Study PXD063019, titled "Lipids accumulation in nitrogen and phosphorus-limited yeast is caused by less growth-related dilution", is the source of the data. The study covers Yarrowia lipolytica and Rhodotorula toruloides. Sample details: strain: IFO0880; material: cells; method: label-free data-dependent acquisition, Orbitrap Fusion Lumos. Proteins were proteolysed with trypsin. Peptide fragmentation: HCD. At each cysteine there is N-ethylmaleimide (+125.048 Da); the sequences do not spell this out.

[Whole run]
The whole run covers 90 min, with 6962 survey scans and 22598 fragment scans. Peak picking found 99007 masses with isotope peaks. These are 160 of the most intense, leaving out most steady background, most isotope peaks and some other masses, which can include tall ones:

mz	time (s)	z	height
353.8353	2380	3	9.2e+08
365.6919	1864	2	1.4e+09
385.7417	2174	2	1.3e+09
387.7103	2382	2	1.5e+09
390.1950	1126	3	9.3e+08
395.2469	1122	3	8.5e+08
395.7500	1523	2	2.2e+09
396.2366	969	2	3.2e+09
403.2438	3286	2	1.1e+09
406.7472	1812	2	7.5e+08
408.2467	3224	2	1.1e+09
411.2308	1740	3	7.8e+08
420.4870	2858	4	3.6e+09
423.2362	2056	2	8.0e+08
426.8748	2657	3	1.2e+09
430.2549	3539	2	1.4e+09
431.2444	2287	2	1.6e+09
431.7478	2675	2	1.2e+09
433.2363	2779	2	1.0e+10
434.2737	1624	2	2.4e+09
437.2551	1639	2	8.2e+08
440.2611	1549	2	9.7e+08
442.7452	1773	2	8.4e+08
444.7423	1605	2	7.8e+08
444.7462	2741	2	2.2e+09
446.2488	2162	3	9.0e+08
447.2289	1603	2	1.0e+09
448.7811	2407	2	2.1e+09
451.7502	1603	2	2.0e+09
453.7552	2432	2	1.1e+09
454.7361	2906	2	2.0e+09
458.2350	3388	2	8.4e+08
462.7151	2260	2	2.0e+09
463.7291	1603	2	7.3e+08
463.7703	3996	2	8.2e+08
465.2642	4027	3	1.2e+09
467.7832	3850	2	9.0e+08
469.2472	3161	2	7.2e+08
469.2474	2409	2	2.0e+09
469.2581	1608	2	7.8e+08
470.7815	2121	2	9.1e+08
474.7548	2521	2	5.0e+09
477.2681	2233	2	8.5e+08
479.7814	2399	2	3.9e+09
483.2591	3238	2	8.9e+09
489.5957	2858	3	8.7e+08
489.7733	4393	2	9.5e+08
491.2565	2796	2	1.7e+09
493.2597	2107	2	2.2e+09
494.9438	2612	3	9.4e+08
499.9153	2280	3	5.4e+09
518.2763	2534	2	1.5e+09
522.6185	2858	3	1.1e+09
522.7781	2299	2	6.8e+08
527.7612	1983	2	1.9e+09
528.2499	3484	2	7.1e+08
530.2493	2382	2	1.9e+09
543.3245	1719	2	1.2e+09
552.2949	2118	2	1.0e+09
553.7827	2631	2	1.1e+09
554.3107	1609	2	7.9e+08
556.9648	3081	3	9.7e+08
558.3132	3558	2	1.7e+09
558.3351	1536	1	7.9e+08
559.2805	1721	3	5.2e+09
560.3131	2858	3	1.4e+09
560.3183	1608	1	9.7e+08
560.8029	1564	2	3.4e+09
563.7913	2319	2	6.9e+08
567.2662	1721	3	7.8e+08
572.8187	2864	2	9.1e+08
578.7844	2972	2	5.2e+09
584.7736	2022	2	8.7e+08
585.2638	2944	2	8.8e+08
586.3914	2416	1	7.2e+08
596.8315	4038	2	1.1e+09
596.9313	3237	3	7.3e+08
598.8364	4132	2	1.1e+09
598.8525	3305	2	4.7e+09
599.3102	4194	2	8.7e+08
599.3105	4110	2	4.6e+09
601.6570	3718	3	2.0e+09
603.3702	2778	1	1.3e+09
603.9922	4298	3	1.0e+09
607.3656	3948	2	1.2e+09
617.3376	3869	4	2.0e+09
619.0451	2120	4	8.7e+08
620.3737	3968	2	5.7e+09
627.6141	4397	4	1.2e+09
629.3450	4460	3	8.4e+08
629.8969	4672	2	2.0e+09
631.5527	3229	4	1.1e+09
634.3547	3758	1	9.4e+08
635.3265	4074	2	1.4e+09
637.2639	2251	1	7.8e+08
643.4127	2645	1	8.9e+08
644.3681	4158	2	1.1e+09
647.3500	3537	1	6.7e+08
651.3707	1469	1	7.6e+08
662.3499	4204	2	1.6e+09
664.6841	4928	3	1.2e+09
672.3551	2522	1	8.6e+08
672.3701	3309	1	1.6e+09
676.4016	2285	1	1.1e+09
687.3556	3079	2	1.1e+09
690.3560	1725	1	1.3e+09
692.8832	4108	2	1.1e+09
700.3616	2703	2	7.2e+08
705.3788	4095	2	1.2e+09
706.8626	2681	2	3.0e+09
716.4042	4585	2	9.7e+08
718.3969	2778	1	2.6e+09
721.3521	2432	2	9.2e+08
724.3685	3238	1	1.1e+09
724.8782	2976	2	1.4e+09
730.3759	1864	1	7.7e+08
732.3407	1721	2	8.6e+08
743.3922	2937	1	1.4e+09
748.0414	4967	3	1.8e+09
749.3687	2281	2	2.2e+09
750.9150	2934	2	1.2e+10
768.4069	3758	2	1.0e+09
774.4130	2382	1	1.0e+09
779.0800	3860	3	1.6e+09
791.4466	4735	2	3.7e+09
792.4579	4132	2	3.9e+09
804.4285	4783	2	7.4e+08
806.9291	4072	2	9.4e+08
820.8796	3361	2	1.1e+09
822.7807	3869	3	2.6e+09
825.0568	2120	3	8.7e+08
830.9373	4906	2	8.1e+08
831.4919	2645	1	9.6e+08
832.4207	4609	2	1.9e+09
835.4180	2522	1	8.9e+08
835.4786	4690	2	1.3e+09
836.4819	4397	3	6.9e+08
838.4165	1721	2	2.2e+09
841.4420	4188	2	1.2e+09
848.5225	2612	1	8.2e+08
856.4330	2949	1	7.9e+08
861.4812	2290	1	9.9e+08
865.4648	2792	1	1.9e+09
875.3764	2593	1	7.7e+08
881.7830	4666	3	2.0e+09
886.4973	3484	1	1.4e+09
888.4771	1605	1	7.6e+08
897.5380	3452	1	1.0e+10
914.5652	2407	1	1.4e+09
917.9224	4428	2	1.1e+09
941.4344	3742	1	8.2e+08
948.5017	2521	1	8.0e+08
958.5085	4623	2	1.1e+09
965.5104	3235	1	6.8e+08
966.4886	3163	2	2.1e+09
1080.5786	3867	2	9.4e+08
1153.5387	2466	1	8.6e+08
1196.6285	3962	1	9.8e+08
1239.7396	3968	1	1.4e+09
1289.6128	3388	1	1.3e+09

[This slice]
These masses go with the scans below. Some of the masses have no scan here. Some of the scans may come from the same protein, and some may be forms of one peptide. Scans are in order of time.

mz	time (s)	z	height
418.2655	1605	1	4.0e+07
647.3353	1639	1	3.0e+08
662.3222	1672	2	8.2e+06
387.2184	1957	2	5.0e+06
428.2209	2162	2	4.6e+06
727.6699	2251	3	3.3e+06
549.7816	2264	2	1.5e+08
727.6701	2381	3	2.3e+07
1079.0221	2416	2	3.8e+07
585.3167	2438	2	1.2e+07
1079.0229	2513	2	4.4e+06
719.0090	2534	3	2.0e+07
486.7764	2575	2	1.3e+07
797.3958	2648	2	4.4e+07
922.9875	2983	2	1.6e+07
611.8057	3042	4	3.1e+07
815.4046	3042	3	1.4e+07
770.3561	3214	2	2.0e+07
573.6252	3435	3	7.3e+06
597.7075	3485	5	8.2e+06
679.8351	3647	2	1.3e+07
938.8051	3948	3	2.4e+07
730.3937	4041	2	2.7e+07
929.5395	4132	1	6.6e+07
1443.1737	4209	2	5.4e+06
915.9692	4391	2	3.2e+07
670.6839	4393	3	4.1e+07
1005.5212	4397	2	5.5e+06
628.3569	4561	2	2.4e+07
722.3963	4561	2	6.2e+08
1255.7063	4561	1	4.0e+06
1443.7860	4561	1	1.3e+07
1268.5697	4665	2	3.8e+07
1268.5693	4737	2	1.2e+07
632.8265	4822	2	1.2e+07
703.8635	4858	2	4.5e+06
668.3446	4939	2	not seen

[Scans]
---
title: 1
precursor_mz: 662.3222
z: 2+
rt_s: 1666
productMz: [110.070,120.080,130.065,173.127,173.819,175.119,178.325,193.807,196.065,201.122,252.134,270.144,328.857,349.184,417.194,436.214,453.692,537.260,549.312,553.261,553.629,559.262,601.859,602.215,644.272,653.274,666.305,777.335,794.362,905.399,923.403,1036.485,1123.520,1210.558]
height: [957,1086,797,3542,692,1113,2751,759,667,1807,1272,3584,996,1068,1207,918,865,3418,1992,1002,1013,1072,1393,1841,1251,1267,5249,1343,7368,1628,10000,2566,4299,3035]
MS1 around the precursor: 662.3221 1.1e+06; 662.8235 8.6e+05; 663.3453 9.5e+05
Fragment ions: 175.119 y1 +R, 349.184 y3 +SS, 436.214 y4 +S, 537.260 y5 +T, 666.305 y6 +E, 794.362 y7 +Q, 923.403 y8 +E, 1036.485 y9 +L, 1123.520 y10 +S, 1210.558 y11 +S, 201.122 b2 +LS, 777.335 y7-NH3, 905.399 y8-H2O, 453.692 y8-NH3++, 553.261 y10-H2O++, 270.144 b3-H2O, 173.127 a2, 417.194 int(SSLE)
Peptide candidates:
* LSSLEQETSSSR | 0.99

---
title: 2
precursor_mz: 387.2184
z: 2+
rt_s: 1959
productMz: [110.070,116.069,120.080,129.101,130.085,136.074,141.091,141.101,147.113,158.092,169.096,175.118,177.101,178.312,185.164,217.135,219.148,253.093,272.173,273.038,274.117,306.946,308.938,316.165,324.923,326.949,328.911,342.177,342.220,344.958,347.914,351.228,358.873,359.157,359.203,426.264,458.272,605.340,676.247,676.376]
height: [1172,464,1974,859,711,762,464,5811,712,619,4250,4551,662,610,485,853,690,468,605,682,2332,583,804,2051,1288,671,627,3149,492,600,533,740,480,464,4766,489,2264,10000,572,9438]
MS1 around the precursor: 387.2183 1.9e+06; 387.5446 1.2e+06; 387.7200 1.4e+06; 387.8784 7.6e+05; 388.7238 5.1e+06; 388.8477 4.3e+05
Fragment ions: none
Peptide candidates: not identified

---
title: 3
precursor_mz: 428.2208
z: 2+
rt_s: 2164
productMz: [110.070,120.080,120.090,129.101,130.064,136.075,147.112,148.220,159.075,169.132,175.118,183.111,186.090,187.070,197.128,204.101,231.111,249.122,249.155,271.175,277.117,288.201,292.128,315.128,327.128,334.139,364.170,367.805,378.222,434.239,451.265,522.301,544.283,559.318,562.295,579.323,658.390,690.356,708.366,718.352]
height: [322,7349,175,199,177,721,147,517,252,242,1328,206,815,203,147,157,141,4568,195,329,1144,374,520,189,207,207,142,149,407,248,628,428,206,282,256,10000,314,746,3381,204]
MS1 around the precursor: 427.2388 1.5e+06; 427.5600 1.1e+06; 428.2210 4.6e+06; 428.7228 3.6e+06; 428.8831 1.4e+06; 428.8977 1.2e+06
Fragment ions: 175.118 y1 +R, 288.201 y2 +I, 451.265 y3 +Y, 522.301 y4 +A, 579.323 y5 +G, 708.366 y6 +E, 277.117 b2 +FE, 334.139 b3 +G, 271.175 y2-NH3, 434.239 y3-NH3, 562.295 y5-NH3, 690.356 y6-H2O, 249.122 a2, 159.075 int(EG-CO), 187.070 int(EG), 292.128 int(GAY), 120.080 imm F, 136.075 imm Y
Peptide candidates:
* FEGAYIR | 0.99

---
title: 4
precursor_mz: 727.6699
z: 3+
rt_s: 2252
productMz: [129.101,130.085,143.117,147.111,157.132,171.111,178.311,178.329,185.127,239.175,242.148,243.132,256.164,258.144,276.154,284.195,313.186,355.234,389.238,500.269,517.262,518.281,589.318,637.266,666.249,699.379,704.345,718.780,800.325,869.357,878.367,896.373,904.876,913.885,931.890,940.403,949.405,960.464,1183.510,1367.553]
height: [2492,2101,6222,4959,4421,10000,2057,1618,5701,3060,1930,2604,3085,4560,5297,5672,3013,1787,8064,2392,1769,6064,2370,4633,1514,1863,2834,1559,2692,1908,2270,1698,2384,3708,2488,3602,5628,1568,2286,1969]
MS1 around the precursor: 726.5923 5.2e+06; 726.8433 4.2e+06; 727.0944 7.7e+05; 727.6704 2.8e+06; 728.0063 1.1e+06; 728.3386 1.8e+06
Fragment ions: 147.111 y1 +K, 276.154 y2 +E, 389.238 y3 +L, 518.281 y4 +E, 589.318 y5 +A, 704.345 y6 +D, 960.464 y8 +QQ, 878.367 y16++, 913.885 y17++ +A, 949.405 y18++ +A, 171.111 b2 +VA, 284.195 b3 +I, 355.234 b4 +A, 129.101 y1-H2O, 130.085 y1-NH3, 258.144 y2-H2O, 500.269 y4-H2O, 1367.553 y12-H2O, 869.357 y16-H2O++, 904.876 y17-H2O++, 940.403 y18-H2O++, 143.117 a2, 157.132 int(AI-CO), 185.127 int(AI), 243.132 int(EL), 256.164 int(AIA)
Peptide candidates:
* VAIAAANNASDAQQQDAELEK, carrying an aluminium ion in place of three protons (+23.958 Da) at an undetermined site | 0.90

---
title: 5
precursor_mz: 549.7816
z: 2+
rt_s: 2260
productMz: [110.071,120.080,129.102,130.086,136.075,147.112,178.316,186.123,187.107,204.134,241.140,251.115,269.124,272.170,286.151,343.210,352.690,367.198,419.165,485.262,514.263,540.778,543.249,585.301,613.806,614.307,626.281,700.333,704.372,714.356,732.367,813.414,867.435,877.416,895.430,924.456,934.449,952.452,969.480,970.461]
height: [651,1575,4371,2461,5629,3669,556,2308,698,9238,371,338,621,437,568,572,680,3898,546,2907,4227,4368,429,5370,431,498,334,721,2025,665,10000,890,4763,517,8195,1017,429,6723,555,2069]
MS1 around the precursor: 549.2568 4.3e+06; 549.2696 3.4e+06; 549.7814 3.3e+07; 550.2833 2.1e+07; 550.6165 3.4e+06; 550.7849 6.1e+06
Fragment ions: 147.112 y1 +K, 204.134 y2 +G, 367.198 y3 +Y, 700.333 y6 +DAF, 813.414 y7 +L, 485.262 y8++ +R, 286.151 b2 +ER, 514.263 b4 +LD, 585.301 b5 +A, 732.367 b6 +F, 895.430 b7 +Y, 952.452 b8 +G, 129.102 y1-H2O, 130.086 y1-NH3, 186.123 y2-H2O, 187.107 y2-NH3, 269.124 b2-NH3, 714.356 b6-H2O, 877.416 b7-H2O, 934.449 b8-H2O, 704.372 a6, 867.435 a7, 924.456 a8, 540.778 prec-H2O++, 120.080 imm F, 136.075 imm Y
Peptide candidates:
* ERLDAFYGK | 0.99

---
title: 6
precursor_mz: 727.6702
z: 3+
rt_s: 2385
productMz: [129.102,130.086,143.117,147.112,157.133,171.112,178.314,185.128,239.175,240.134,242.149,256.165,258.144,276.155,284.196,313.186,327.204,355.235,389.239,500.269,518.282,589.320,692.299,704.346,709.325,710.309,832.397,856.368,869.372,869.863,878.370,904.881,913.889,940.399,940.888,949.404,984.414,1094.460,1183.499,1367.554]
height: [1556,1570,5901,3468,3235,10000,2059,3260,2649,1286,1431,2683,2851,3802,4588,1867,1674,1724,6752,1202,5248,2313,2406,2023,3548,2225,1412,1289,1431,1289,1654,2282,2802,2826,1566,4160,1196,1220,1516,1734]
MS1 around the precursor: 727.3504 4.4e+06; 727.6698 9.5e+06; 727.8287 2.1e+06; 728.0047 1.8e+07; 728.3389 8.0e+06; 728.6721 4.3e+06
Fragment ions: none
Peptide candidates: unassigned

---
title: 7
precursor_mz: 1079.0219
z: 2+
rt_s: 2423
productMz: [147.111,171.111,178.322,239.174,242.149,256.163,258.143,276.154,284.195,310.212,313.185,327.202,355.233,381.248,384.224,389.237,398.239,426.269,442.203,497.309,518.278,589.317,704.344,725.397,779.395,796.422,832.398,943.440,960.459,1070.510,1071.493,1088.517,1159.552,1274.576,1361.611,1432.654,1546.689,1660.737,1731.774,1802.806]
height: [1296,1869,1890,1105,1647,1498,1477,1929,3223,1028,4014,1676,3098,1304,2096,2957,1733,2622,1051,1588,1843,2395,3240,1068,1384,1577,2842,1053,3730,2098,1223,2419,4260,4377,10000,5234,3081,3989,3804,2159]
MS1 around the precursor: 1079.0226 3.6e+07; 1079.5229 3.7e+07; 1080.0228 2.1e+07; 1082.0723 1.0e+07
Relative to scan 4, this peptide measures about 23.96 Da lighter. Shared peaks include scan 4's b4, y1, y2, y3, y4, y5, y6 and y8.
Fragment ions: 147.111 y1 +K, 276.154 y2 +E, 389.237 y3 +L, 518.278 y4 +E, 589.317 y5 +A, 704.344 y6 +D, 832.398 y7 +Q, 960.459 y8 +Q, 1088.517 y9 +Q, 1159.552 y10 +A, 1274.576 y11 +D, 1361.611 y12 +S, 1432.654 y13 +A, 1546.689 y14 +N, 1660.737 y15 +N, 1731.774 y16 +A, 1802.806 y17 +A, 171.111 b2 +VA, 284.195 b3 +I, 355.233 b4 +A, 426.269 b5 +A, 497.309 b6 +A, 725.397 b8 +NN, 796.422 b9 +A, 258.143 y2-H2O, 943.440 y8-NH3, 1071.493 y9-NH3, 779.395 b9-NH3, 1070.510 prec-NH3++, 256.163 int(AIA), 327.202 int(AIAA)
Peptide candidates:
* VAIAAANNASDAQQQDAELEK | 0.99

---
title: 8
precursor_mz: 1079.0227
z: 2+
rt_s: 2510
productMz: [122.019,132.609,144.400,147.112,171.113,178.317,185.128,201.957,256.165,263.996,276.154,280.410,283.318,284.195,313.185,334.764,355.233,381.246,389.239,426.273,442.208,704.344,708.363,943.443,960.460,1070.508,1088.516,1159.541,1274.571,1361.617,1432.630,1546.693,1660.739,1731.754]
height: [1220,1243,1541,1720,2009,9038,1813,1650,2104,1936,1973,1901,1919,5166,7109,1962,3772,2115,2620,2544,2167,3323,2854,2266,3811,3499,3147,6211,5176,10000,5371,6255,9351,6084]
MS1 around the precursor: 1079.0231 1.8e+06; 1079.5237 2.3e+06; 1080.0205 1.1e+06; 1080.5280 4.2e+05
Same precursor as scan 7. Shared peaks include that scan's y8, y9, y10, y11, y12, y14, y15 and y16.
Fragment ions: 147.112 y1 +K, 276.154 y2 +E, 389.239 y3 +L, 704.344 y6 +DAE, 960.460 y8 +QQ, 1088.516 y9 +Q, 1159.541 y10 +A, 1274.571 y11 +D, 1361.617 y12 +S, 1546.693 y14 +NA, 1660.739 y15 +N, 1731.754 y16 +A, 171.113 b2 +VA, 284.195 b3 +I, 355.233 b4 +A, 426.273 b5 +A, 943.443 y8-NH3, 708.363 b8-NH3, 1070.508 prec-NH3++, 185.128 int(AI), 256.165 int(AIA)
Peptide candidates:
* VAIAAANNASDAQQQDAELEK | 0.99

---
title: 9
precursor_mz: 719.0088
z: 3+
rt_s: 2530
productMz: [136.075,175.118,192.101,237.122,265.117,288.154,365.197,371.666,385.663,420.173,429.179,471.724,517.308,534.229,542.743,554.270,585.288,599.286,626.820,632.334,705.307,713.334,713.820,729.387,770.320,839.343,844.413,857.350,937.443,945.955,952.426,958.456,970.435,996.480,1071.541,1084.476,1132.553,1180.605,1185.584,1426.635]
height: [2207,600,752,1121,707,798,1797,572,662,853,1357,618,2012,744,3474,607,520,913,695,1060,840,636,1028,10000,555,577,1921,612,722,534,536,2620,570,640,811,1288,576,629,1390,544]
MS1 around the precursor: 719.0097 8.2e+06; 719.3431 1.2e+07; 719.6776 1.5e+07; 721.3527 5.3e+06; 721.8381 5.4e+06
Fragment ions: 175.118 y1 +R, 517.308 y4 +TLQ, 632.334 y5 +D, 729.387 y6 +P, 365.197 y6++, 844.413 y7 +D, 958.456 y8 +N, 1071.541 y9 +L, 1185.584 y10 +N, 945.955 y16++, 996.480 y17++ +T, 265.117 b2 +YT, 770.320 b6, 385.663 b6++, 857.350 b7 +S, 429.179 b7++, 970.435 b8 +I, 1084.476 b9 +N, 542.743 b9++, 599.286 b10++ +L, 1426.635 b12 +ND, 713.820 b12++, 937.443 y16-NH3++, 839.343 b7-H2O, 420.173 b7-H2O++, 952.426 b8-H2O, 534.229 b9-NH3++, 705.307 b12-NH3++, 237.122 a2, 713.334 prec-NH3+++, 136.075 imm Y
Peptide candidates:
* YTH[Oxidation]QSHSINLNDPDTLQR | 0.35
* YTHQSH[Oxidation]SINLNDPDTLQR | 0.35
* other | 0.30
The doubt is over which residue is modified.

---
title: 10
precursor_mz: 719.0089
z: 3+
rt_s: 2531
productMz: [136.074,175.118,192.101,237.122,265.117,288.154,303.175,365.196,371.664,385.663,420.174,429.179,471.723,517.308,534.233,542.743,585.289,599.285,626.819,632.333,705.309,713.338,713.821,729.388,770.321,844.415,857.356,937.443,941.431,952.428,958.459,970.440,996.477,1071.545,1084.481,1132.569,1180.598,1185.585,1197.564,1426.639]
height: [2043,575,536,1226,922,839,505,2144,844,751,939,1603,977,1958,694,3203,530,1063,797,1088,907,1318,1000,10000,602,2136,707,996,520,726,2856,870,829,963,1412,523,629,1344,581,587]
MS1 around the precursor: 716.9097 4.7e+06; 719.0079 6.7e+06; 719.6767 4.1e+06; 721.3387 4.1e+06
Fragment ions: 175.118 y1 +R, 303.175 y2 +Q, 517.308 y4 +TL, 632.333 y5 +D, 729.388 y6 +P, 365.196 y6++, 844.415 y7 +D, 958.459 y8 +N, 1071.545 y9 +L, 1185.585 y10 +N, 996.477 y17++, 265.117 b2 +YT, 770.321 b6, 385.663 b6++, 857.356 b7 +S, 429.179 b7++, 970.440 b8 +I, 1084.481 b9 +N, 542.743 b9++, 1197.564 b10 +L, 599.285 b10++, 1426.639 b12 +ND, 713.821 b12++, 941.431 y8-NH3, 937.443 y16-NH3++, 420.174 b7-H2O++, 952.428 b8-H2O, 534.233 b9-NH3++, 705.309 b12-NH3++, 237.122 a2, 713.338 prec-NH3+++, 136.074 imm Y
Peptide candidates:
* YTH[Oxidation]QSHSINLNDPDTLQR | 0.35
* YTHQSH[Oxidation]SINLNDPDTLQR | 0.35
* other | 0.30
The doubt is over which residue is modified.

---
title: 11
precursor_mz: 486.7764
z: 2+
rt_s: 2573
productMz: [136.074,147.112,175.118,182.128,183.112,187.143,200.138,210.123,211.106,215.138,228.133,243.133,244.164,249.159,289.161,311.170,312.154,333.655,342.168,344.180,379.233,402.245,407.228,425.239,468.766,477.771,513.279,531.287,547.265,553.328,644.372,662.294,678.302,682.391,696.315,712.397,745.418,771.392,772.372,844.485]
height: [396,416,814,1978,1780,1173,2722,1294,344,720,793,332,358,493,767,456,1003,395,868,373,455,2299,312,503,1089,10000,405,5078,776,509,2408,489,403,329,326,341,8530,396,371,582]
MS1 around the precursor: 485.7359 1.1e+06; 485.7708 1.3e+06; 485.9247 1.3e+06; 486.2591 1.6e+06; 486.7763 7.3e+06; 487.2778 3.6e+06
Fragment ions: 175.118 y1 +R, 289.161 y2 +N, 402.245 y3 +L, 531.287 y4 +E, 644.372 y5 +L, 745.418 y6 +T, 844.485 y7 +V, 228.133 b2 +QV, 513.279 y4-H2O, 210.123 b2-H2O, 211.106 b2-NH3, 311.170 b3-H2O, 312.154 b3-NH3, 425.239 b4-NH3, 200.138 a2, 477.771 prec-H2O++, 187.143 int(TL-CO), 215.138 int(TL), 243.133 int(LE), 344.180 int(TLE)
Peptide candidates:
* QVTLELNR | 0.99

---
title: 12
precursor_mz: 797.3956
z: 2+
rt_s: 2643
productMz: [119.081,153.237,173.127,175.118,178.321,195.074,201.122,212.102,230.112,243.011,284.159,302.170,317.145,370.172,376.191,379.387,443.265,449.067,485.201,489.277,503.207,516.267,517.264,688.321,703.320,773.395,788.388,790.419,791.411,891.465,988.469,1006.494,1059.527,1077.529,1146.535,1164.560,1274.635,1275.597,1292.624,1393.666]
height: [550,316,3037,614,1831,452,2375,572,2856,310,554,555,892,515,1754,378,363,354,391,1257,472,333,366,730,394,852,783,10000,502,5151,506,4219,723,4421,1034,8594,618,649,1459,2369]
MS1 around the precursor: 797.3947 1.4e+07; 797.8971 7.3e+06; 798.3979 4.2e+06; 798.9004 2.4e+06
Fragment ions: 175.118 y1 +R, 376.191 y3 +SN, 489.277 y4 +I, 790.419 y7 +PGF, 891.465 y8 +T, 1006.494 y9 +D, 1077.529 y10 +A, 1164.560 y11 +S, 1292.624 y12 +Q, 1393.666 y13 +T, 201.122 b2 +TV, 302.170 b3 +T, 517.264 b5 +QS, 703.320 b7 +AD, 773.395 y7-NH3, 988.469 y9-H2O, 1059.527 y10-H2O, 1146.535 y11-H2O, 1275.597 y12-NH3, 284.159 b3-H2O, 173.127 a2, 788.388 prec-H2O++, 212.102 int(TQ-H2O), 230.112 int(TQ), 317.145 int(TQS)
Peptide candidates:
* TVTQSADTPGFISNR | 0.99

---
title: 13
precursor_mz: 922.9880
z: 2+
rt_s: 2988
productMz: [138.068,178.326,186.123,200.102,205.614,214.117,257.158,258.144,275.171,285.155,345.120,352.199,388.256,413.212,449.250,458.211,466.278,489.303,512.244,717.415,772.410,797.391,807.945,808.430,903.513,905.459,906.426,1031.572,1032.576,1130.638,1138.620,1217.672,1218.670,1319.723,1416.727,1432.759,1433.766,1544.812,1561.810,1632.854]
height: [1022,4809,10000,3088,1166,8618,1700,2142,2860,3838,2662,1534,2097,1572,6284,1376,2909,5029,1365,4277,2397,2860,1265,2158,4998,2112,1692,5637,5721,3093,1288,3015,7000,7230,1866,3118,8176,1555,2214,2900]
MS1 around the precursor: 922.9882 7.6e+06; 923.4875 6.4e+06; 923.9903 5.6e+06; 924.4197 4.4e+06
Fragment ions: 275.171 y2 +QK, 388.256 y3 +I, 489.303 y4 +T, 717.415 y6 +EV, 903.513 y8 +SV, 1031.572 y9 +Q, 1130.638 y10 +V, 1217.672 y11 +S, 1432.759 y13 +NT, 214.117 b2 +NV, 285.155 b3 +A, 413.212 b4 +Q, 258.144 y2-NH3, 186.123 a2, 257.158 a3, 200.102 int(AQ), 1032.576 y9 isotope
Peptide candidates:
* NVAQNTSVQSVEVTIQK | 0.99

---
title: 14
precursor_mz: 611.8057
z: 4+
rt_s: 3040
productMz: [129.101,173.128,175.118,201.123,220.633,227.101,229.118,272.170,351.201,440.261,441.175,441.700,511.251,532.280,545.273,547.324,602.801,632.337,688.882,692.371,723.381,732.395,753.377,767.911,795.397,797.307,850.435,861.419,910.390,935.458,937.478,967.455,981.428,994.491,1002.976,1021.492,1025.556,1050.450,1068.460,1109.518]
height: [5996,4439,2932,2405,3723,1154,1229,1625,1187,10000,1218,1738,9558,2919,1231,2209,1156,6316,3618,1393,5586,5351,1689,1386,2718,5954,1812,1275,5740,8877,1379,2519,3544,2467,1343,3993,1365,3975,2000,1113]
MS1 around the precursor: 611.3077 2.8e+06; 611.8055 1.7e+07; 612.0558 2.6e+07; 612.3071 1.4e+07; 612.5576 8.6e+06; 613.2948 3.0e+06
Fragment ions: 175.118 y1 +R, 272.170 y2 +P, 440.261 y4 +PA, 220.633 y4++, 723.381 y7 +PDA, 935.458 y9 +PD, 532.280 y10++ +K, 632.337 y12++ +SI, 688.882 y13++ +L, 732.395 y14++ +S, 767.911 y15++ +A, 441.175 b4, 797.307 b8, 910.390 b9 +L, 981.428 b10 +A, 1068.460 b11 +S, 861.419 b17++, 967.455 b19++ +PD, 1002.976 b20++ +A, 1050.450 b11-H2O, 795.397 b16-NH3++, 173.128 int(SL-CO), 201.123 int(SL), 229.118 int(DL)
Peptide candidates:
* SESHPSGDLASLSIKPDPDAPAPR | 0.99

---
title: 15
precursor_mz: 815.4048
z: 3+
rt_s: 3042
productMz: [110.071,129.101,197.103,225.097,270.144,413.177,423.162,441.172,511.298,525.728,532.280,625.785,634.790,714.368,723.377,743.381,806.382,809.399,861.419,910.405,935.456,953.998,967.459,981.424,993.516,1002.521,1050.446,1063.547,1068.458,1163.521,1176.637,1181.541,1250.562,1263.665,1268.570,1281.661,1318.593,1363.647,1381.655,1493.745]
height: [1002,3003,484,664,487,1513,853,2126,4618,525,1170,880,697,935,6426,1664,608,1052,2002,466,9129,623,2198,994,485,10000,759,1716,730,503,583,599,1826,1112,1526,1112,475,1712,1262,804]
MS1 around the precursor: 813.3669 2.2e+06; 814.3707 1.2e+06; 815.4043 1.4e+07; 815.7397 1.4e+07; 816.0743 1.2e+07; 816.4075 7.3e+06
The same neutral mass as scan 14, at another charge and at about the same time. The peaks in common include that scan's b4, b10, b11, b17++, b19++, y7, y9 and y10++.
Fragment ions: 511.298 y5, 723.377 y7 +PD, 935.456 y9 +PD, 1063.547 y10 +K, 532.280 y10++, 1176.637 y11 +I, 1263.665 y12 +S, 953.998 y19++, 1002.521 y20++ +P, 714.368 y21+++ +H, 743.381 y22+++ +S, 441.172 b4, 981.424 b10, 1068.458 b11 +S, 1181.541 b12 +L, 1268.570 b13 +S, 634.790 b13++, 1381.655 b14 +I, 861.419 b17++ +KPD, 967.459 b19++ +PD, 993.516 y20-H2O++, 423.162 b4-H2O, 1050.446 b11-H2O, 525.728 b11-H2O++, 1163.521 b12-H2O, 1250.562 b13-H2O, 625.785 b13-H2O++, 1363.647 b14-H2O, 413.177 a4, 809.399 prec-H2O+++, 197.103 int(SH-CO), 225.097 int(SH), 110.071 imm H
Peptide candidates:
* SESHPSGDLASLSIKPDPDAPAPR | 0.90

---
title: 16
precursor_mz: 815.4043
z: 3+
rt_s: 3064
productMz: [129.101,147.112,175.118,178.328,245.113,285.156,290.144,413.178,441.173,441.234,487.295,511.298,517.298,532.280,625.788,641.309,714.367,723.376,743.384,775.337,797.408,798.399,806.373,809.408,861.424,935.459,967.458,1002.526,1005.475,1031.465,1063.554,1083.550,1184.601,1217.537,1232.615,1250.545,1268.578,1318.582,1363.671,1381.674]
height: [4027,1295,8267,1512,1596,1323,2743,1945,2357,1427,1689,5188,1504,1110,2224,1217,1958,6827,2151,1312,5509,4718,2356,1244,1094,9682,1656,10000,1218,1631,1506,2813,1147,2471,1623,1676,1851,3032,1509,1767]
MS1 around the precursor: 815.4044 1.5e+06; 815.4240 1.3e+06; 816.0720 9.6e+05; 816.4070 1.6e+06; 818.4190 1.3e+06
The same precursor as scan 15 and at about the same time. Shared peaks include scan 15's y5, y7, y9, y10, y10++, y20++, y21+++ and y22+++.
Fragment ions: 175.118 y1 +R, 511.298 y5, 723.376 y7 +PD, 935.459 y9 +PD, 1063.554 y10 +K, 532.280 y10++, 1002.526 y20++, 714.367 y21+++ +H, 743.384 y22+++ +S, 441.173 b4, 1268.578 b13, 1381.674 b14 +I, 861.424 b17++ +KPD, 967.458 b19++ +PD, 625.788 b13-H2O++, 413.178 a4, 809.408 prec-H2O+++
Peptide candidates:
* SESHPSGDLASLSIKPDPDAPAPR | 0.90

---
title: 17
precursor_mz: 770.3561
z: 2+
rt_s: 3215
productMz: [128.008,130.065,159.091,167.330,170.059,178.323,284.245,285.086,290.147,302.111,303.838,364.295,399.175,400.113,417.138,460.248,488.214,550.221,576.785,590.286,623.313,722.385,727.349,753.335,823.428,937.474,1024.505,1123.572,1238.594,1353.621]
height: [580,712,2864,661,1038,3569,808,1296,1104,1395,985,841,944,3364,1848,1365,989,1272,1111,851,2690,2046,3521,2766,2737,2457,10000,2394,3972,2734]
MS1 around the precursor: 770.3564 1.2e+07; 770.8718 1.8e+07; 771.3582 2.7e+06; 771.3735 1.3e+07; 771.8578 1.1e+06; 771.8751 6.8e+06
Fragment ions: 290.147 y2 +RD, 460.248 y4 +AV, 623.313 y5 +Y, 722.385 y6 +V, 823.428 y7 +T, 937.474 y8 +N, 1024.505 y9 +S, 1123.572 y10 +V, 1238.594 y11 +D, 1353.621 y12 +D, 302.111 b2 +WD, 417.138 b3 +D, 159.091 imm W
Peptide candidates:
* WDDVSNTVYAVRD | 0.99

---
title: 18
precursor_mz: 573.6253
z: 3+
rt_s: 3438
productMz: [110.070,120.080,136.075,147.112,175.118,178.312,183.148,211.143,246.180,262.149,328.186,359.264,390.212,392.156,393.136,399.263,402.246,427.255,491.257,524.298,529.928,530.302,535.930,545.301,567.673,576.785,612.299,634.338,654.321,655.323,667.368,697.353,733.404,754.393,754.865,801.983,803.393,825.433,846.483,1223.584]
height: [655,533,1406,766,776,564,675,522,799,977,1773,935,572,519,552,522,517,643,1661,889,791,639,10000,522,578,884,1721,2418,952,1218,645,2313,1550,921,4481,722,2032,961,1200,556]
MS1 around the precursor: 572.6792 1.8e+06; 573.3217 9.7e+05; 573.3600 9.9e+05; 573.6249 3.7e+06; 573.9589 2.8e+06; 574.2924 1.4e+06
Fragment ions: 175.118 y1 +R, 402.246 y4 +VAG, 530.302 y5 +Q, 667.368 y6 +H, 754.393 y7 +S, 825.433 y8 +A, 576.785 y10++ +CV, 1223.584 y11 +A, 612.299 y11++, 697.353 y13++ +GL, 754.865 y14++ +D, 803.393 y15++ +P, 535.930 y15+++, 211.143 b2 +LP, 183.148 a2, 110.070 imm H
Peptide candidates:
* LPDGLACVASHQVAGR | 0.99

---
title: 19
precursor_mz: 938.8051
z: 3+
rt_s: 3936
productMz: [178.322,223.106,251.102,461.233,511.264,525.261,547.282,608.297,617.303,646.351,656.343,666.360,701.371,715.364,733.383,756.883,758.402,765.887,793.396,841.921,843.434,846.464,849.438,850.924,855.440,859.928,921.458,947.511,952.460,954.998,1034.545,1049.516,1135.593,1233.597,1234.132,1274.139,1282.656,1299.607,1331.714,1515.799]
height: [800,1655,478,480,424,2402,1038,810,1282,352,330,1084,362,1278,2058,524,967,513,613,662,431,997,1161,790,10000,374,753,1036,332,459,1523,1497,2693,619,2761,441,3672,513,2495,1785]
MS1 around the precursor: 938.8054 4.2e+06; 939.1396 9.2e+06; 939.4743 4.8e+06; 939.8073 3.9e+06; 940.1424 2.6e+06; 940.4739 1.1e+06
Fragment ions: 547.282 y5, 646.351 y6 +V, 733.383 y7 +S, 846.464 y8 +I, 947.511 y9 +T, 1034.545 y10 +S, 1135.593 y11 +T, 1331.714 y13 +PV, 666.360 y13++, 1515.799 y15 +PS, 758.402 y15++, 954.998 y18++ +HQQ, 1234.132 y23++, 1282.656 y24++ +P, 855.440 y24+++, 251.102 b2 +SY, 1299.607 b11, 1274.139 y24-NH3++, 223.106 a2, 656.343 int(PPNSLF)
Peptide candidates:
* SYPPNSLFHQQPSPVTSTISVGEVSR | 0.90

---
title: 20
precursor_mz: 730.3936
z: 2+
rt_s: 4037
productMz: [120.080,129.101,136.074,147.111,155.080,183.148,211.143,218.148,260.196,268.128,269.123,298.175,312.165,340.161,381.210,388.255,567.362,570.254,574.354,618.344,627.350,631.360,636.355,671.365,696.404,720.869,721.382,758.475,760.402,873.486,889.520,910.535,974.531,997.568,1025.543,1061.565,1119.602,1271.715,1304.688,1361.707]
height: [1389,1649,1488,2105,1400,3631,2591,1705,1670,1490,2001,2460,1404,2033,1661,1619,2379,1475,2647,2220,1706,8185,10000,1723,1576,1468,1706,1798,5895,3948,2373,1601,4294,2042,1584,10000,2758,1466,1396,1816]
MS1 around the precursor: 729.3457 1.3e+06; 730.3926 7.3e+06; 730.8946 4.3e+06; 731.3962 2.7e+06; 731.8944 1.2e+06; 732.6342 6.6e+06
Fragment ions: 631.360 y5, 760.402 y6 +E, 873.486 y7 +L, 974.531 y8 +T, 1061.565 y9 +S, 636.355 y11++ +PL, 567.362 y5-CH4SO, 696.404 y6-CH4SO, 910.535 y8-CH4SO, 997.568 y9-CH4SO, 627.350 y11-H2O++, 268.128 b3-H2O, 381.210 b4-H2O, 721.382 prec-H2O++, 183.148 int(PL-CO), 211.143 int(PL), 298.175 int(PLS)
Peptide candidates:
* STPLSTLEPIM[Oxidation]VR | 0.99

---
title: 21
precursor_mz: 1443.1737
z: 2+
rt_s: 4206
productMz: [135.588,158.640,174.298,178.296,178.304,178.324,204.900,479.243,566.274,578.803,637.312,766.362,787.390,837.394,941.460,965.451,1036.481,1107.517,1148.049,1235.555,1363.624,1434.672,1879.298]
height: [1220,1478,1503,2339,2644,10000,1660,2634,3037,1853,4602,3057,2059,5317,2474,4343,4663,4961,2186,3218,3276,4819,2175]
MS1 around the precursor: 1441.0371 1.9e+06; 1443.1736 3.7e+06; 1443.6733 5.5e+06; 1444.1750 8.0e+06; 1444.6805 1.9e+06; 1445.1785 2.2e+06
Fragment ions: 479.243 y5, 566.274 y6 +S, 637.312 y7 +A, 766.362 y8 +E, 837.394 y9 +A, 965.451 y10 +Q, 1036.481 y11 +A, 1107.517 y12 +A, 1235.555 y13 +Q, 1363.624 y14 +Q, 1434.672 y15 +A, 1148.049 y23++, 787.390 b8, 941.460 b10-H2O
Peptide candidates:
* IFGGSEPVTAAEYEAQQAAQAEASTSSGK | 0.90

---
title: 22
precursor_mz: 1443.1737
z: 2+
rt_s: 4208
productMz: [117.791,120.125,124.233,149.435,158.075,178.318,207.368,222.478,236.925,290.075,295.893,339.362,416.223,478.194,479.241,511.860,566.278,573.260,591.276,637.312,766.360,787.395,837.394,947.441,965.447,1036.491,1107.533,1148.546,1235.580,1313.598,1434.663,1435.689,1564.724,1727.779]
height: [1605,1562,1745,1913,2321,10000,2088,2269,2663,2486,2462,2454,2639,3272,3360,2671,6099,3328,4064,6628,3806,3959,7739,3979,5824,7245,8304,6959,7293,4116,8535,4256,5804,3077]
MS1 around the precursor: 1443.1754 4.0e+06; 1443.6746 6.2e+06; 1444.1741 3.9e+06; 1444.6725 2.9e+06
The same precursor as scan 21 and at about the same time. Shared peaks include that scan's y7, y8, y9, y10, y11, y12, y13 and y15.
Fragment ions: 479.241 y5, 566.278 y6 +S, 637.312 y7 +A, 766.360 y8 +E, 837.394 y9 +A, 965.447 y10 +Q, 1036.491 y11 +A, 1107.533 y12 +A, 1235.580 y13 +Q, 1434.663 y15 +AQ, 591.276 b6, 787.395 b8 +PV, 947.441 y10-H2O, 573.260 b6-H2O
Peptide candidates:
* IFGGSEPVTAAEYEAQQAAQAEASTSSGK | 0.90

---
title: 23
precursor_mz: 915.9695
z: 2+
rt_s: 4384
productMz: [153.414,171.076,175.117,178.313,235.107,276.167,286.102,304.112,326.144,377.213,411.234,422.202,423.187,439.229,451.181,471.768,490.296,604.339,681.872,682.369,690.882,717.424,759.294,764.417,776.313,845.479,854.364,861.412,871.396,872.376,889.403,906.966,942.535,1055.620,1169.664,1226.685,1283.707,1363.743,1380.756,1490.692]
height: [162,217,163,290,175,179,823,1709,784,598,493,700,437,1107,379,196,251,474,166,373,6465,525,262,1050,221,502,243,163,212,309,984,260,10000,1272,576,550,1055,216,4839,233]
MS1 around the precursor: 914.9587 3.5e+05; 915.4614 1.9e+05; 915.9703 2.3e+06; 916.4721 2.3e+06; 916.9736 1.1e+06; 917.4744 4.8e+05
Fragment ions: 175.117 y1 +R, 276.167 y2 +T, 377.213 y3 +T, 490.296 y4 +I, 604.339 y5 +N, 717.424 y6 +L, 845.479 y8 +GA, 942.535 y9 +P, 471.768 y9++, 1055.620 y10 +L, 1169.664 y11 +N, 1226.685 y12 +G, 1283.707 y13 +G, 1380.756 y14 +P, 690.882 y14++, 764.417 y15++ +F, 304.112 b3 +STD, 451.181 b4 +F, 776.313 b8, 889.403 b9 +L, 1363.743 y14-NH3, 681.872 y14-H2O++, 682.369 y14-NH3++, 171.076 b2-H2O, 286.102 b3-H2O, 759.294 b8-NH3, 871.396 b9-H2O, 872.376 b9-NH3, 423.187 a4, 861.412 a9, 906.966 prec-H2O++, 326.144 int(PGGN), 439.229 int(PGGNL)
Peptide candidates:
* STDFPGGNLPGALNITTR | 0.99

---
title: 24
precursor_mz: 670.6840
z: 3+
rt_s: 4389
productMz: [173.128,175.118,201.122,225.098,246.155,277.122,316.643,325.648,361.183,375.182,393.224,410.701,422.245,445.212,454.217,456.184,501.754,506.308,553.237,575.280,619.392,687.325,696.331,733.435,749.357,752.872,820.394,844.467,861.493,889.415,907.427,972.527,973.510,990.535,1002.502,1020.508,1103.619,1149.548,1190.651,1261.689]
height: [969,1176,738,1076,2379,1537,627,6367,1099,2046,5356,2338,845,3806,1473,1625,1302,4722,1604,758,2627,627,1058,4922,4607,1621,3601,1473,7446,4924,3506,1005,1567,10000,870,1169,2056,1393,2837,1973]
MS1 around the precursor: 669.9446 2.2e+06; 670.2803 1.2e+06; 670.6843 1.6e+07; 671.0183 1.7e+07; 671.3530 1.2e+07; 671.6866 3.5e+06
Fragment ions: 175.118 y1 +R, 246.155 y2 +A, 393.224 y3 +F, 506.308 y4 +L, 619.392 y5 +L, 733.435 y6 +N, 861.493 y7 +Q, 990.535 y8 +E, 1103.619 y9 +L, 1190.651 y10 +S, 1261.689 y11 +A, 225.098 b2 +SH, 456.184 b5 +SSG, 553.237 b6 +P, 277.122 b6++, 325.648 b7++ +P, 749.357 b8 +V, 375.182 b8++, 820.394 b9 +A, 410.701 b9++, 907.427 b10 +S, 454.217 b10++, 1020.508 b11 +L, 1149.548 b12 +E, 575.280 b12++, 696.331 b14++ +QN, 752.872 b15++ +L, 844.467 y7-NH3, 972.527 y8-H2O, 973.510 y8-NH3, 316.643 b7-H2O++, 889.415 b10-H2O, 445.212 b10-H2O++, 1002.502 b11-H2O, 501.754 b11-H2O++, 687.325 b14-H2O++, 173.128 int(SL-CO), 201.122 int(SL)
Peptide candidates:
* SHSSGPPVASLEQNLLFAR | 0.98

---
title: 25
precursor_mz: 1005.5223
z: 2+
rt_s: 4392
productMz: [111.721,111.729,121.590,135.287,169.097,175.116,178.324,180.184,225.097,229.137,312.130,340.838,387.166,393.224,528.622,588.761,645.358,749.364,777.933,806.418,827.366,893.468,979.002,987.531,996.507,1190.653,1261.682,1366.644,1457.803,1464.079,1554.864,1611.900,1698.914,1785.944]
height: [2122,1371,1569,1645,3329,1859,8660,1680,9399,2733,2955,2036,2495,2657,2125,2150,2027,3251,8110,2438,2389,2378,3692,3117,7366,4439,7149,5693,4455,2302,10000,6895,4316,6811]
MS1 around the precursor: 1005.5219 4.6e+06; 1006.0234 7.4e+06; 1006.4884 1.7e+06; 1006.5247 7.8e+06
Same neutral mass as scan 24, in a different charge state and at about the same time. Recurring here: that scan's b2, b8, y1, y3, y10 and y11.
Fragment ions: 175.116 y1 +R, 393.224 y3 +FA, 1190.653 y10, 1261.682 y11 +A, 1457.803 y13 +PV, 1554.864 y14 +P, 777.933 y14++, 1611.900 y15 +G, 1698.914 y16 +S, 1785.944 y17 +S, 893.468 y17++, 225.097 b2 +SH, 312.130 b3 +S, 749.364 b8, 996.507 prec-H2O++
Peptide candidates:
* SHSSGPPVASLEQNLLFAR | 0.99

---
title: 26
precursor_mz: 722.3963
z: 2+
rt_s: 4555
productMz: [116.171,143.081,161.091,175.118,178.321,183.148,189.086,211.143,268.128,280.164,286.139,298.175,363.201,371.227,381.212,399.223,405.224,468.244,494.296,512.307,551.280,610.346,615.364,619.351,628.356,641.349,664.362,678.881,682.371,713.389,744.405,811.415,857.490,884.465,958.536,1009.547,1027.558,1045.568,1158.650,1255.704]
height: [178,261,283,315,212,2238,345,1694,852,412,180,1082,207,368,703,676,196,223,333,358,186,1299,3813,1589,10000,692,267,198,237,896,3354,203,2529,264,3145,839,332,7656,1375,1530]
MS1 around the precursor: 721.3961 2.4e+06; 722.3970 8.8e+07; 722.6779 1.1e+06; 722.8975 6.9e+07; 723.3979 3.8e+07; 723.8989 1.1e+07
Compared with scan 20, this peptide measures about 15.99 Da lighter. Shifted by that mass: that scan's y5 to 615.364, y6 to 744.405, y7 to 857.490, y8 to 958.536, y9 to 1045.568.
Fragment ions: 175.118 y1 +R, 405.224 y3 +MV, 615.364 y5 +PI, 744.405 y6 +E, 857.490 y7 +L, 958.536 y8 +T, 1045.568 y9 +S, 1158.650 y10 +L, 1255.704 y11 +P, 628.356 y11++, 678.881 y12++ +T, 189.086 b2 +ST, 286.139 b3 +P, 399.223 b4 +L, 1027.558 y9-H2O, 619.351 y11-H2O++, 268.128 b3-H2O, 381.212 b4-H2O, 468.244 b5-H2O, 682.371 b7-H2O, 811.415 b8-H2O, 161.091 a2, 371.227 a4, 713.389 prec-H2O++, 183.148 int(PL-CO), 211.143 int(PL), 280.164 int(PLS-H2O), 298.175 int(PLS), 512.307 int(PLSTL), 641.349 int(PLSTLE)
Peptide candidates:
* STPLSTLEPIMVR | 0.99

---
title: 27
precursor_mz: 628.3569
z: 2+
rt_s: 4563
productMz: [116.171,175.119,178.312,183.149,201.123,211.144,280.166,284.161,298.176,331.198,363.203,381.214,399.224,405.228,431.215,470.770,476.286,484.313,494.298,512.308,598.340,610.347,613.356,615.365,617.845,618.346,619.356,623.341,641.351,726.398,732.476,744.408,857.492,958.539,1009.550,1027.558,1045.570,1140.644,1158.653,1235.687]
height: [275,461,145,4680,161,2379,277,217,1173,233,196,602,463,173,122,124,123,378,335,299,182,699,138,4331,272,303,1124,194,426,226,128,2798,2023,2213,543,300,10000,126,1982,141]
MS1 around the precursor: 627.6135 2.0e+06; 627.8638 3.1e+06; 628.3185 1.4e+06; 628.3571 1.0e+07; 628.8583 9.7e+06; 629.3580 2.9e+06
Against scan 26, the neutral mass is about 188.08 Da lighter. The two peak together, so the shorter may have broken off the longer in the ion source. The peaks in common include scan 26's y1, y3, y5, y6, y7, y8, y9 and y10. Moved by the same mass: scan 26's b4 to 211.144 (b2 here).
Fragment ions: 175.119 y1 +R, 405.228 y3 +MV, 615.365 y5 +PI, 744.408 y6 +E, 857.492 y7 +L, 958.539 y8 +T, 1045.570 y9 +S, 1158.653 y10 +L, 211.144 b2 +PL, 298.176 b3 +S, 399.224 b4 +T, 512.308 b5 +L, 641.351 b6 +E, 598.340 y5-NH3, 726.398 y6-H2O, 470.770 y8-H2O++, 1027.558 y9-H2O, 1140.644 y10-H2O, 280.166 b3-H2O, 381.214 b4-H2O, 494.298 b5-H2O, 623.341 b6-H2O, 183.149 a2, 484.313 a5, 613.356 a6, 619.356 prec-H2O++, 201.123 int(LS), 431.215 int(STLE)
Peptide candidates:
* PLSTLEPIMVR | 0.99

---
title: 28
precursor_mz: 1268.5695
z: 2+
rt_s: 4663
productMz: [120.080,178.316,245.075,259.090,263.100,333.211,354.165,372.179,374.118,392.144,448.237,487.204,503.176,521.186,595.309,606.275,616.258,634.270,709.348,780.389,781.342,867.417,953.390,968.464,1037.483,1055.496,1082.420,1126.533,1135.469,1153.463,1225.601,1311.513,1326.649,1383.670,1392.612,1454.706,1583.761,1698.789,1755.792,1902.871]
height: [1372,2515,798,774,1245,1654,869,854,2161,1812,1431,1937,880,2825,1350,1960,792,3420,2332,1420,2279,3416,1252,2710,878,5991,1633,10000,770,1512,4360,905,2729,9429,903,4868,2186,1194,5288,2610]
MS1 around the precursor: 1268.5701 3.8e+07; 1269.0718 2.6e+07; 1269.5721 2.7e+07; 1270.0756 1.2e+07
Fragment ions: 333.211 y3 +SVK, 448.237 y4 +D, 595.309 y5 +F, 709.348 y6 +N, 780.389 y7 +A, 867.417 y8 +S, 968.464 y9 +T, 1055.496 y10 +S, 1126.533 y11 +A, 1225.601 y12 +V, 1326.649 y13 +T, 1383.670 y14 +G, 1454.706 y15 +A, 1583.761 y16 +E, 1698.789 y17 +D, 1755.792 y18 +G, 1902.871 y19 +F, 263.100 b2 +FD, 392.144 b3 +E, 521.186 b4 +E, 634.270 b5 +L, 781.342 b6 +F, 953.390 b8 +GD, 1082.420 b9 +E, 1153.463 b10 +A, 1037.483 y10-H2O, 503.176 b4-H2O, 616.258 b5-H2O, 606.275 a5, 245.075 int(DE), 259.090 int(EE), 374.118 int(DEE), 487.204 int(DEEL), 120.080 imm F
Peptide candidates:
* FDEELFGDEAGTVASTSANFDSVK | 0.99

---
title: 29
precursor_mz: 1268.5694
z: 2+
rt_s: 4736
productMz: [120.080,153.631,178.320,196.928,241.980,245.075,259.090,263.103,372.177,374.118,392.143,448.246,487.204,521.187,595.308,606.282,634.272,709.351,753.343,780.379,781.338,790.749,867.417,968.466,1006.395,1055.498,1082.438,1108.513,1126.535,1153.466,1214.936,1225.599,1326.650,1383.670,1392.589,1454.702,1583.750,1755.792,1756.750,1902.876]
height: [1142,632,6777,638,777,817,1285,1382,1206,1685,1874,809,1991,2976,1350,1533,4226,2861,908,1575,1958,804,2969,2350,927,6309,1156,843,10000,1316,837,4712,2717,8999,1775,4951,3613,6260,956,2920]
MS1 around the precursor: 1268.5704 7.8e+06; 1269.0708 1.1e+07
Same precursor as scan 28. Shared peaks include scan 28's y11, y12, y13, y14, y15, y16, y18 and y19.
Fragment ions: 595.308 y5, 709.351 y6 +N, 867.417 y8 +SA, 968.466 y9 +T, 1055.498 y10 +S, 1126.535 y11 +A, 1225.599 y12 +V, 1326.650 y13 +T, 1383.670 y14 +G, 1454.702 y15 +A, 1583.750 y16 +E, 1755.792 y18 +GD, 1902.876 y19 +F, 263.103 b2 +FD, 392.143 b3 +E, 521.187 b4 +E, 634.272 b5 +L, 781.338 b6 +F, 1082.438 b9 +GDE, 1153.466 b10 +A, 1756.750 b17, 1392.589 b13-H2O, 753.343 a6, 245.075 int(DE), 259.090 int(EE), 372.177 int(EEL), 374.118 int(DEE), 487.204 int(DEEL), 120.080 imm F
Peptide candidates:
* FDEELFGDEAGTVASTSANFDSVK | 0.99

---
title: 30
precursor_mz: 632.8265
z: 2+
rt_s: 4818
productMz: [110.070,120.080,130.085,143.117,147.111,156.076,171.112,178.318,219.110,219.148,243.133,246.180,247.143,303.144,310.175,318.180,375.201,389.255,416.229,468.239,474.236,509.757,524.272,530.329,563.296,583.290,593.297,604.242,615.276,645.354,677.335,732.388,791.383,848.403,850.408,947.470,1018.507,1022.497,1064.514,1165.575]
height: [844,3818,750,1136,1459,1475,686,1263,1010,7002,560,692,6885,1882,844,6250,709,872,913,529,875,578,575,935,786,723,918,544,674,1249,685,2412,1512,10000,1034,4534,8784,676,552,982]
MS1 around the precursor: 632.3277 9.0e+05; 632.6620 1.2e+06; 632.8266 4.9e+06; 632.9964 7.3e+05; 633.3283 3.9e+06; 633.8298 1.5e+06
Fragment ions: 156.076 y1 +H, 303.144 y2 +F, 416.229 y3 +L, 563.296 y4 +F, 677.335 y5 +N, 791.383 y6 +N, 848.403 y7 +G, 947.470 y8 +V, 474.236 y8++, 1018.507 y9 +A, 509.757 y9++, 1165.575 y10 +F, 583.290 y10++, 247.143 b2 +VF, 318.180 b3 +A, 219.148 a2, 143.117 int(AV-CO), 171.112 int(AV), 219.110 int(FA), 375.201 int(NFL), 110.070 imm H, 120.080 imm F
Peptide candidates:
* VFAVGNNFLFH | 0.99

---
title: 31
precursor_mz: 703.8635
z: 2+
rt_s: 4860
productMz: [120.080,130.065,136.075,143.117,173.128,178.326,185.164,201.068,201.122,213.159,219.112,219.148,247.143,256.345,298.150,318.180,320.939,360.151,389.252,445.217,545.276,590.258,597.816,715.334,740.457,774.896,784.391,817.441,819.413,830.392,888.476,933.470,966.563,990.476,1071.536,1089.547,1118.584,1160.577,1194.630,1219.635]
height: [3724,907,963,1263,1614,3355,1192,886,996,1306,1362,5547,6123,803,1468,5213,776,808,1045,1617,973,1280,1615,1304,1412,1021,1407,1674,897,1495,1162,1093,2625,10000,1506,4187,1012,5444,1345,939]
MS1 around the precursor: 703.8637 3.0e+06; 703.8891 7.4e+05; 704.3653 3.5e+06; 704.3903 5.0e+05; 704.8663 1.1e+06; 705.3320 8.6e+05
Against scan 30, this peptide measures about 142.07 Da heavier. The peaks in common include that scan's b2 and b3. Shifted by that mass: scan 30's y1 to 298.150 (y3 here), y2 to 445.217 (y4 here), y5 to 819.413 (y7 here), y7 to 990.476 (y9 here), y8 to 1089.547 (y10 here).
Fragment ions: 298.150 y3 +HAA, 445.217 y4 +F, 819.413 y7 +NFL, 990.476 y9 +GN, 1089.547 y10 +V, 545.276 y10++, 1160.577 y11 +A, 247.143 b2 +VF, 318.180 b3 +A, 219.148 a2, 219.112 int(FA), 120.080 imm F
Peptide candidates:
* VFAVGNNFLFHAA | 0.99

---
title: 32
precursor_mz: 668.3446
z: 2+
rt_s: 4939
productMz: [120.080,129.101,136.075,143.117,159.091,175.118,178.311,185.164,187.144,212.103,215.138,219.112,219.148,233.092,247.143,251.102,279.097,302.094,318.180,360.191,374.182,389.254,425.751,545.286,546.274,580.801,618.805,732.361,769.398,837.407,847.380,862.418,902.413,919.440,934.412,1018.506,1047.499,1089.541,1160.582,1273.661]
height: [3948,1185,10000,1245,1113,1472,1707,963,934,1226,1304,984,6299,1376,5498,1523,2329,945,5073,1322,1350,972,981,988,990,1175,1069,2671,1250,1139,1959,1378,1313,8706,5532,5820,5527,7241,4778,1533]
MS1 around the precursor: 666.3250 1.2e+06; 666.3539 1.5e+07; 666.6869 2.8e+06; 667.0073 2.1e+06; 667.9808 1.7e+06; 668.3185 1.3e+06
Relative to scan 30, this peptide measures about 71.04 Da heavier. Shared peaks include that scan's b2 and b3. Moved by the same mass: scan 30's y2 to 374.182 (y3 here), y6 to 862.418 (y7 here), y7 to 919.440 (y8 here), y8 to 1018.506 (y9 here), y9 to 1089.541 (y10 here).
Fragment ions: 374.182 y3 +FHA, 862.418 y7, 919.440 y8 +G, 1018.506 y9 +V, 1089.541 y10 +A, 618.805 y11++ +F, 247.143 b2 +VF, 318.180 b3 +A, 902.413 y8-NH3, 219.148 a2, 219.112 int(FA), 545.286 int(FLFH), 120.080 imm F
Peptide candidates:
* VFAVGNNFLFHA | 0.99

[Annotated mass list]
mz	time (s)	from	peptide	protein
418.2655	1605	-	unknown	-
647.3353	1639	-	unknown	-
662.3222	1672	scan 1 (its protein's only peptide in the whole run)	LSSLEQETSSSR	BY PROTMAP: gi|342320207|gb|EGU12149.1| putative Microtubule-associated protein [Rhodotorula glutinis ATCC 204091] (A0A0K3CMW8) (rests on one peptide)
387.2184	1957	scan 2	unknown	-
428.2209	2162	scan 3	FEGAYIR	TIF32
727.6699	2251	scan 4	VAIAAANNASDAQQQDAELEK with an aluminium ion in place of three protons (+23.958 Da); the site is not settled	TIF32
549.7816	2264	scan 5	ERLDAFYGK	diphthine methyl ester synthase (A0A2T0A3K4)
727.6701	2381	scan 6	unknown	-
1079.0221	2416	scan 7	VAIAAANNASDAQQQDAELEK	TIF32
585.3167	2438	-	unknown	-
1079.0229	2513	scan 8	VAIAAANNASDAQQQDAELEK	TIF32
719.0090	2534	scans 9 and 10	YTH[Oxidation]QSHSINLNDPDTLQR (only a guess)	TIF32, if the peptide is right
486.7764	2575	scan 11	QVTLELNR	BY PROTMAP: gi|472583398|gb|EMS21041.1| biotin-[acetyl-CoA-carboxylase] ligase [Rhodosporidium toruloides NP11] gi|647401696|emb|CDR48051.1| RHTO0S16e00188g1_1 [Rhodosporidium toruloides] (A0A0K3CJR9)
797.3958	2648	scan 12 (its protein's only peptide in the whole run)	TVTQSADTPGFISNR	BY PROTMAP: gi|647398626|emb|CDR42699.1| RHTO0S07e03092g1_1 [Rhodosporidium toruloides] (A0A0K3CGW7) (rests on one peptide)
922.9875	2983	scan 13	NVAQNTSVQSVEVTIQK	TIF32
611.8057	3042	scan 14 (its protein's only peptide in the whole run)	SESHPSGDLASLSIKPDPDAPAPR	BY PROTMAP: gi|472583503|gb|EMS21136.1| protein of RNA polymerase III Rpc4 family [Rhodosporidium toruloides NP11] gi|647396866|emb|CDR39503.1| RHTO0S04e05820g1_1 [Rhodosporidium toruloides] (A0A0K3C6W0) (rests on one peptide)
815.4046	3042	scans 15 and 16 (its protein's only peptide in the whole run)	SESHPSGDLASLSIKPDPDAPAPR	BY PROTMAP: gi|472583503|gb|EMS21136.1| protein of RNA polymerase III Rpc4 family [Rhodosporidium toruloides NP11] gi|647396866|emb|CDR39503.1| RHTO0S04e05820g1_1 [Rhodosporidium toruloides] (A0A0K3C6W0) (rests on one peptide)
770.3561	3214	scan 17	WDDVSNTVYAVRD	diphthine methyl ester synthase (A0A2T0A3K4)
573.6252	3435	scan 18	LPDGLACVASHQVAGR	BY PROTMAP: gi|472583398|gb|EMS21041.1| biotin-[acetyl-CoA-carboxylase] ligase [Rhodosporidium toruloides NP11] gi|647401696|emb|CDR48051.1| RHTO0S16e00188g1_1 [Rhodosporidium toruloides] (A0A0K3CJR9)
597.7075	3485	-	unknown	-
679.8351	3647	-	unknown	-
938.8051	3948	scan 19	SYPPNSLFHQQPSPVTSTISVGEVSR	BY PROTMAP: gi|342319617|gb|EGU11564.1| putative Cyclin binding protein [Rhodotorula glutinis ATCC 204091] (A0A0K3CJJ1)
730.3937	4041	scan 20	STPLSTLEPIM[Oxidation]VR	TIF32
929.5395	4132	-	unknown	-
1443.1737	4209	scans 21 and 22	IFGGSEPVTAAEYEAQQAAQAEASTSSGK	a variant or close relative of TIF32
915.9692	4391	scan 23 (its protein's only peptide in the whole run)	STDFPGGNLPGALNITTR	Rhodanese-like domain-containing protein (A0A0K3CBQ3) (rests on one peptide)
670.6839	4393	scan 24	SHSSGPPVASLEQNLLFAR	BY PROTMAP: gi|342319617|gb|EGU11564.1| putative Cyclin binding protein [Rhodotorula glutinis ATCC 204091] (A0A0K3CJJ1)
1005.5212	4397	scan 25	SHSSGPPVASLEQNLLFAR	BY PROTMAP: gi|342319617|gb|EGU11564.1| putative Cyclin binding protein [Rhodotorula glutinis ATCC 204091] (A0A0K3CJJ1)
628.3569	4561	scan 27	PLSTLEPIMVR	TIF32
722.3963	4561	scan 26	STPLSTLEPIMVR	TIF32
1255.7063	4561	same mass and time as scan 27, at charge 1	PLSTLEPIMVR	TIF32
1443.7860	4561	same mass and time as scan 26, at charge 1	STPLSTLEPIMVR	TIF32
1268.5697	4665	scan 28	FDEELFGDEAGTVASTSANFDSVK	a variant or close relative of TIF32
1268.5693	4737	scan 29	FDEELFGDEAGTVASTSANFDSVK	a variant or close relative of TIF32
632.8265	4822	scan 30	VFAVGNNFLFH	TIF32
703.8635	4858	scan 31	VFAVGNNFLFHAA	TIF32
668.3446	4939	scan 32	VFAVGNNFLFHA	TIF32

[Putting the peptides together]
- Scans 3, 4, 7, 8, 13, 20, 21, 22, 26, 27, 28, 29, 30, 31 and 32: 10 peptides of Eukaryotic translation initiation factor 3 subunit A (TIF32, A0A511K8Y7) or of its close relatives. Scans 9 and 10 may belong here too.
- Scans 5 and 17: 2 peptides of diphthine methyl ester synthase (AAT19DRAFT_16505, A0A2T0A3K4). These scans cover residues 43-51 and 290-302 of its 302 residues.
- Scans 11 and 18: 2 peptides of BY PROTMAP: gi|472583398|gb|EMS21041.1| biotin-[acetyl-CoA-carboxylase] ligase [Rhodosporidium toruloides NP11] gi|647401696|emb|CDR48051.1| RHTO0S16e00188g1_1 [Rhodosporidium toruloides] (FGENESH: predicted gene_9.114, A0A0K3CJR9). These scans cover residues 143-150 and 407-422 of its 667 residues.
- Scans 19, 24 and 25: 2 peptides of BY PROTMAP: gi|342319617|gb|EGU11564.1| putative Cyclin binding protein [Rhodotorula glutinis ATCC 204091] (FGENESH: predicted gene_6.109, A0A0K3CJJ1). These scans cover residues 852-877 and 1575-1593 of its 2193 residues.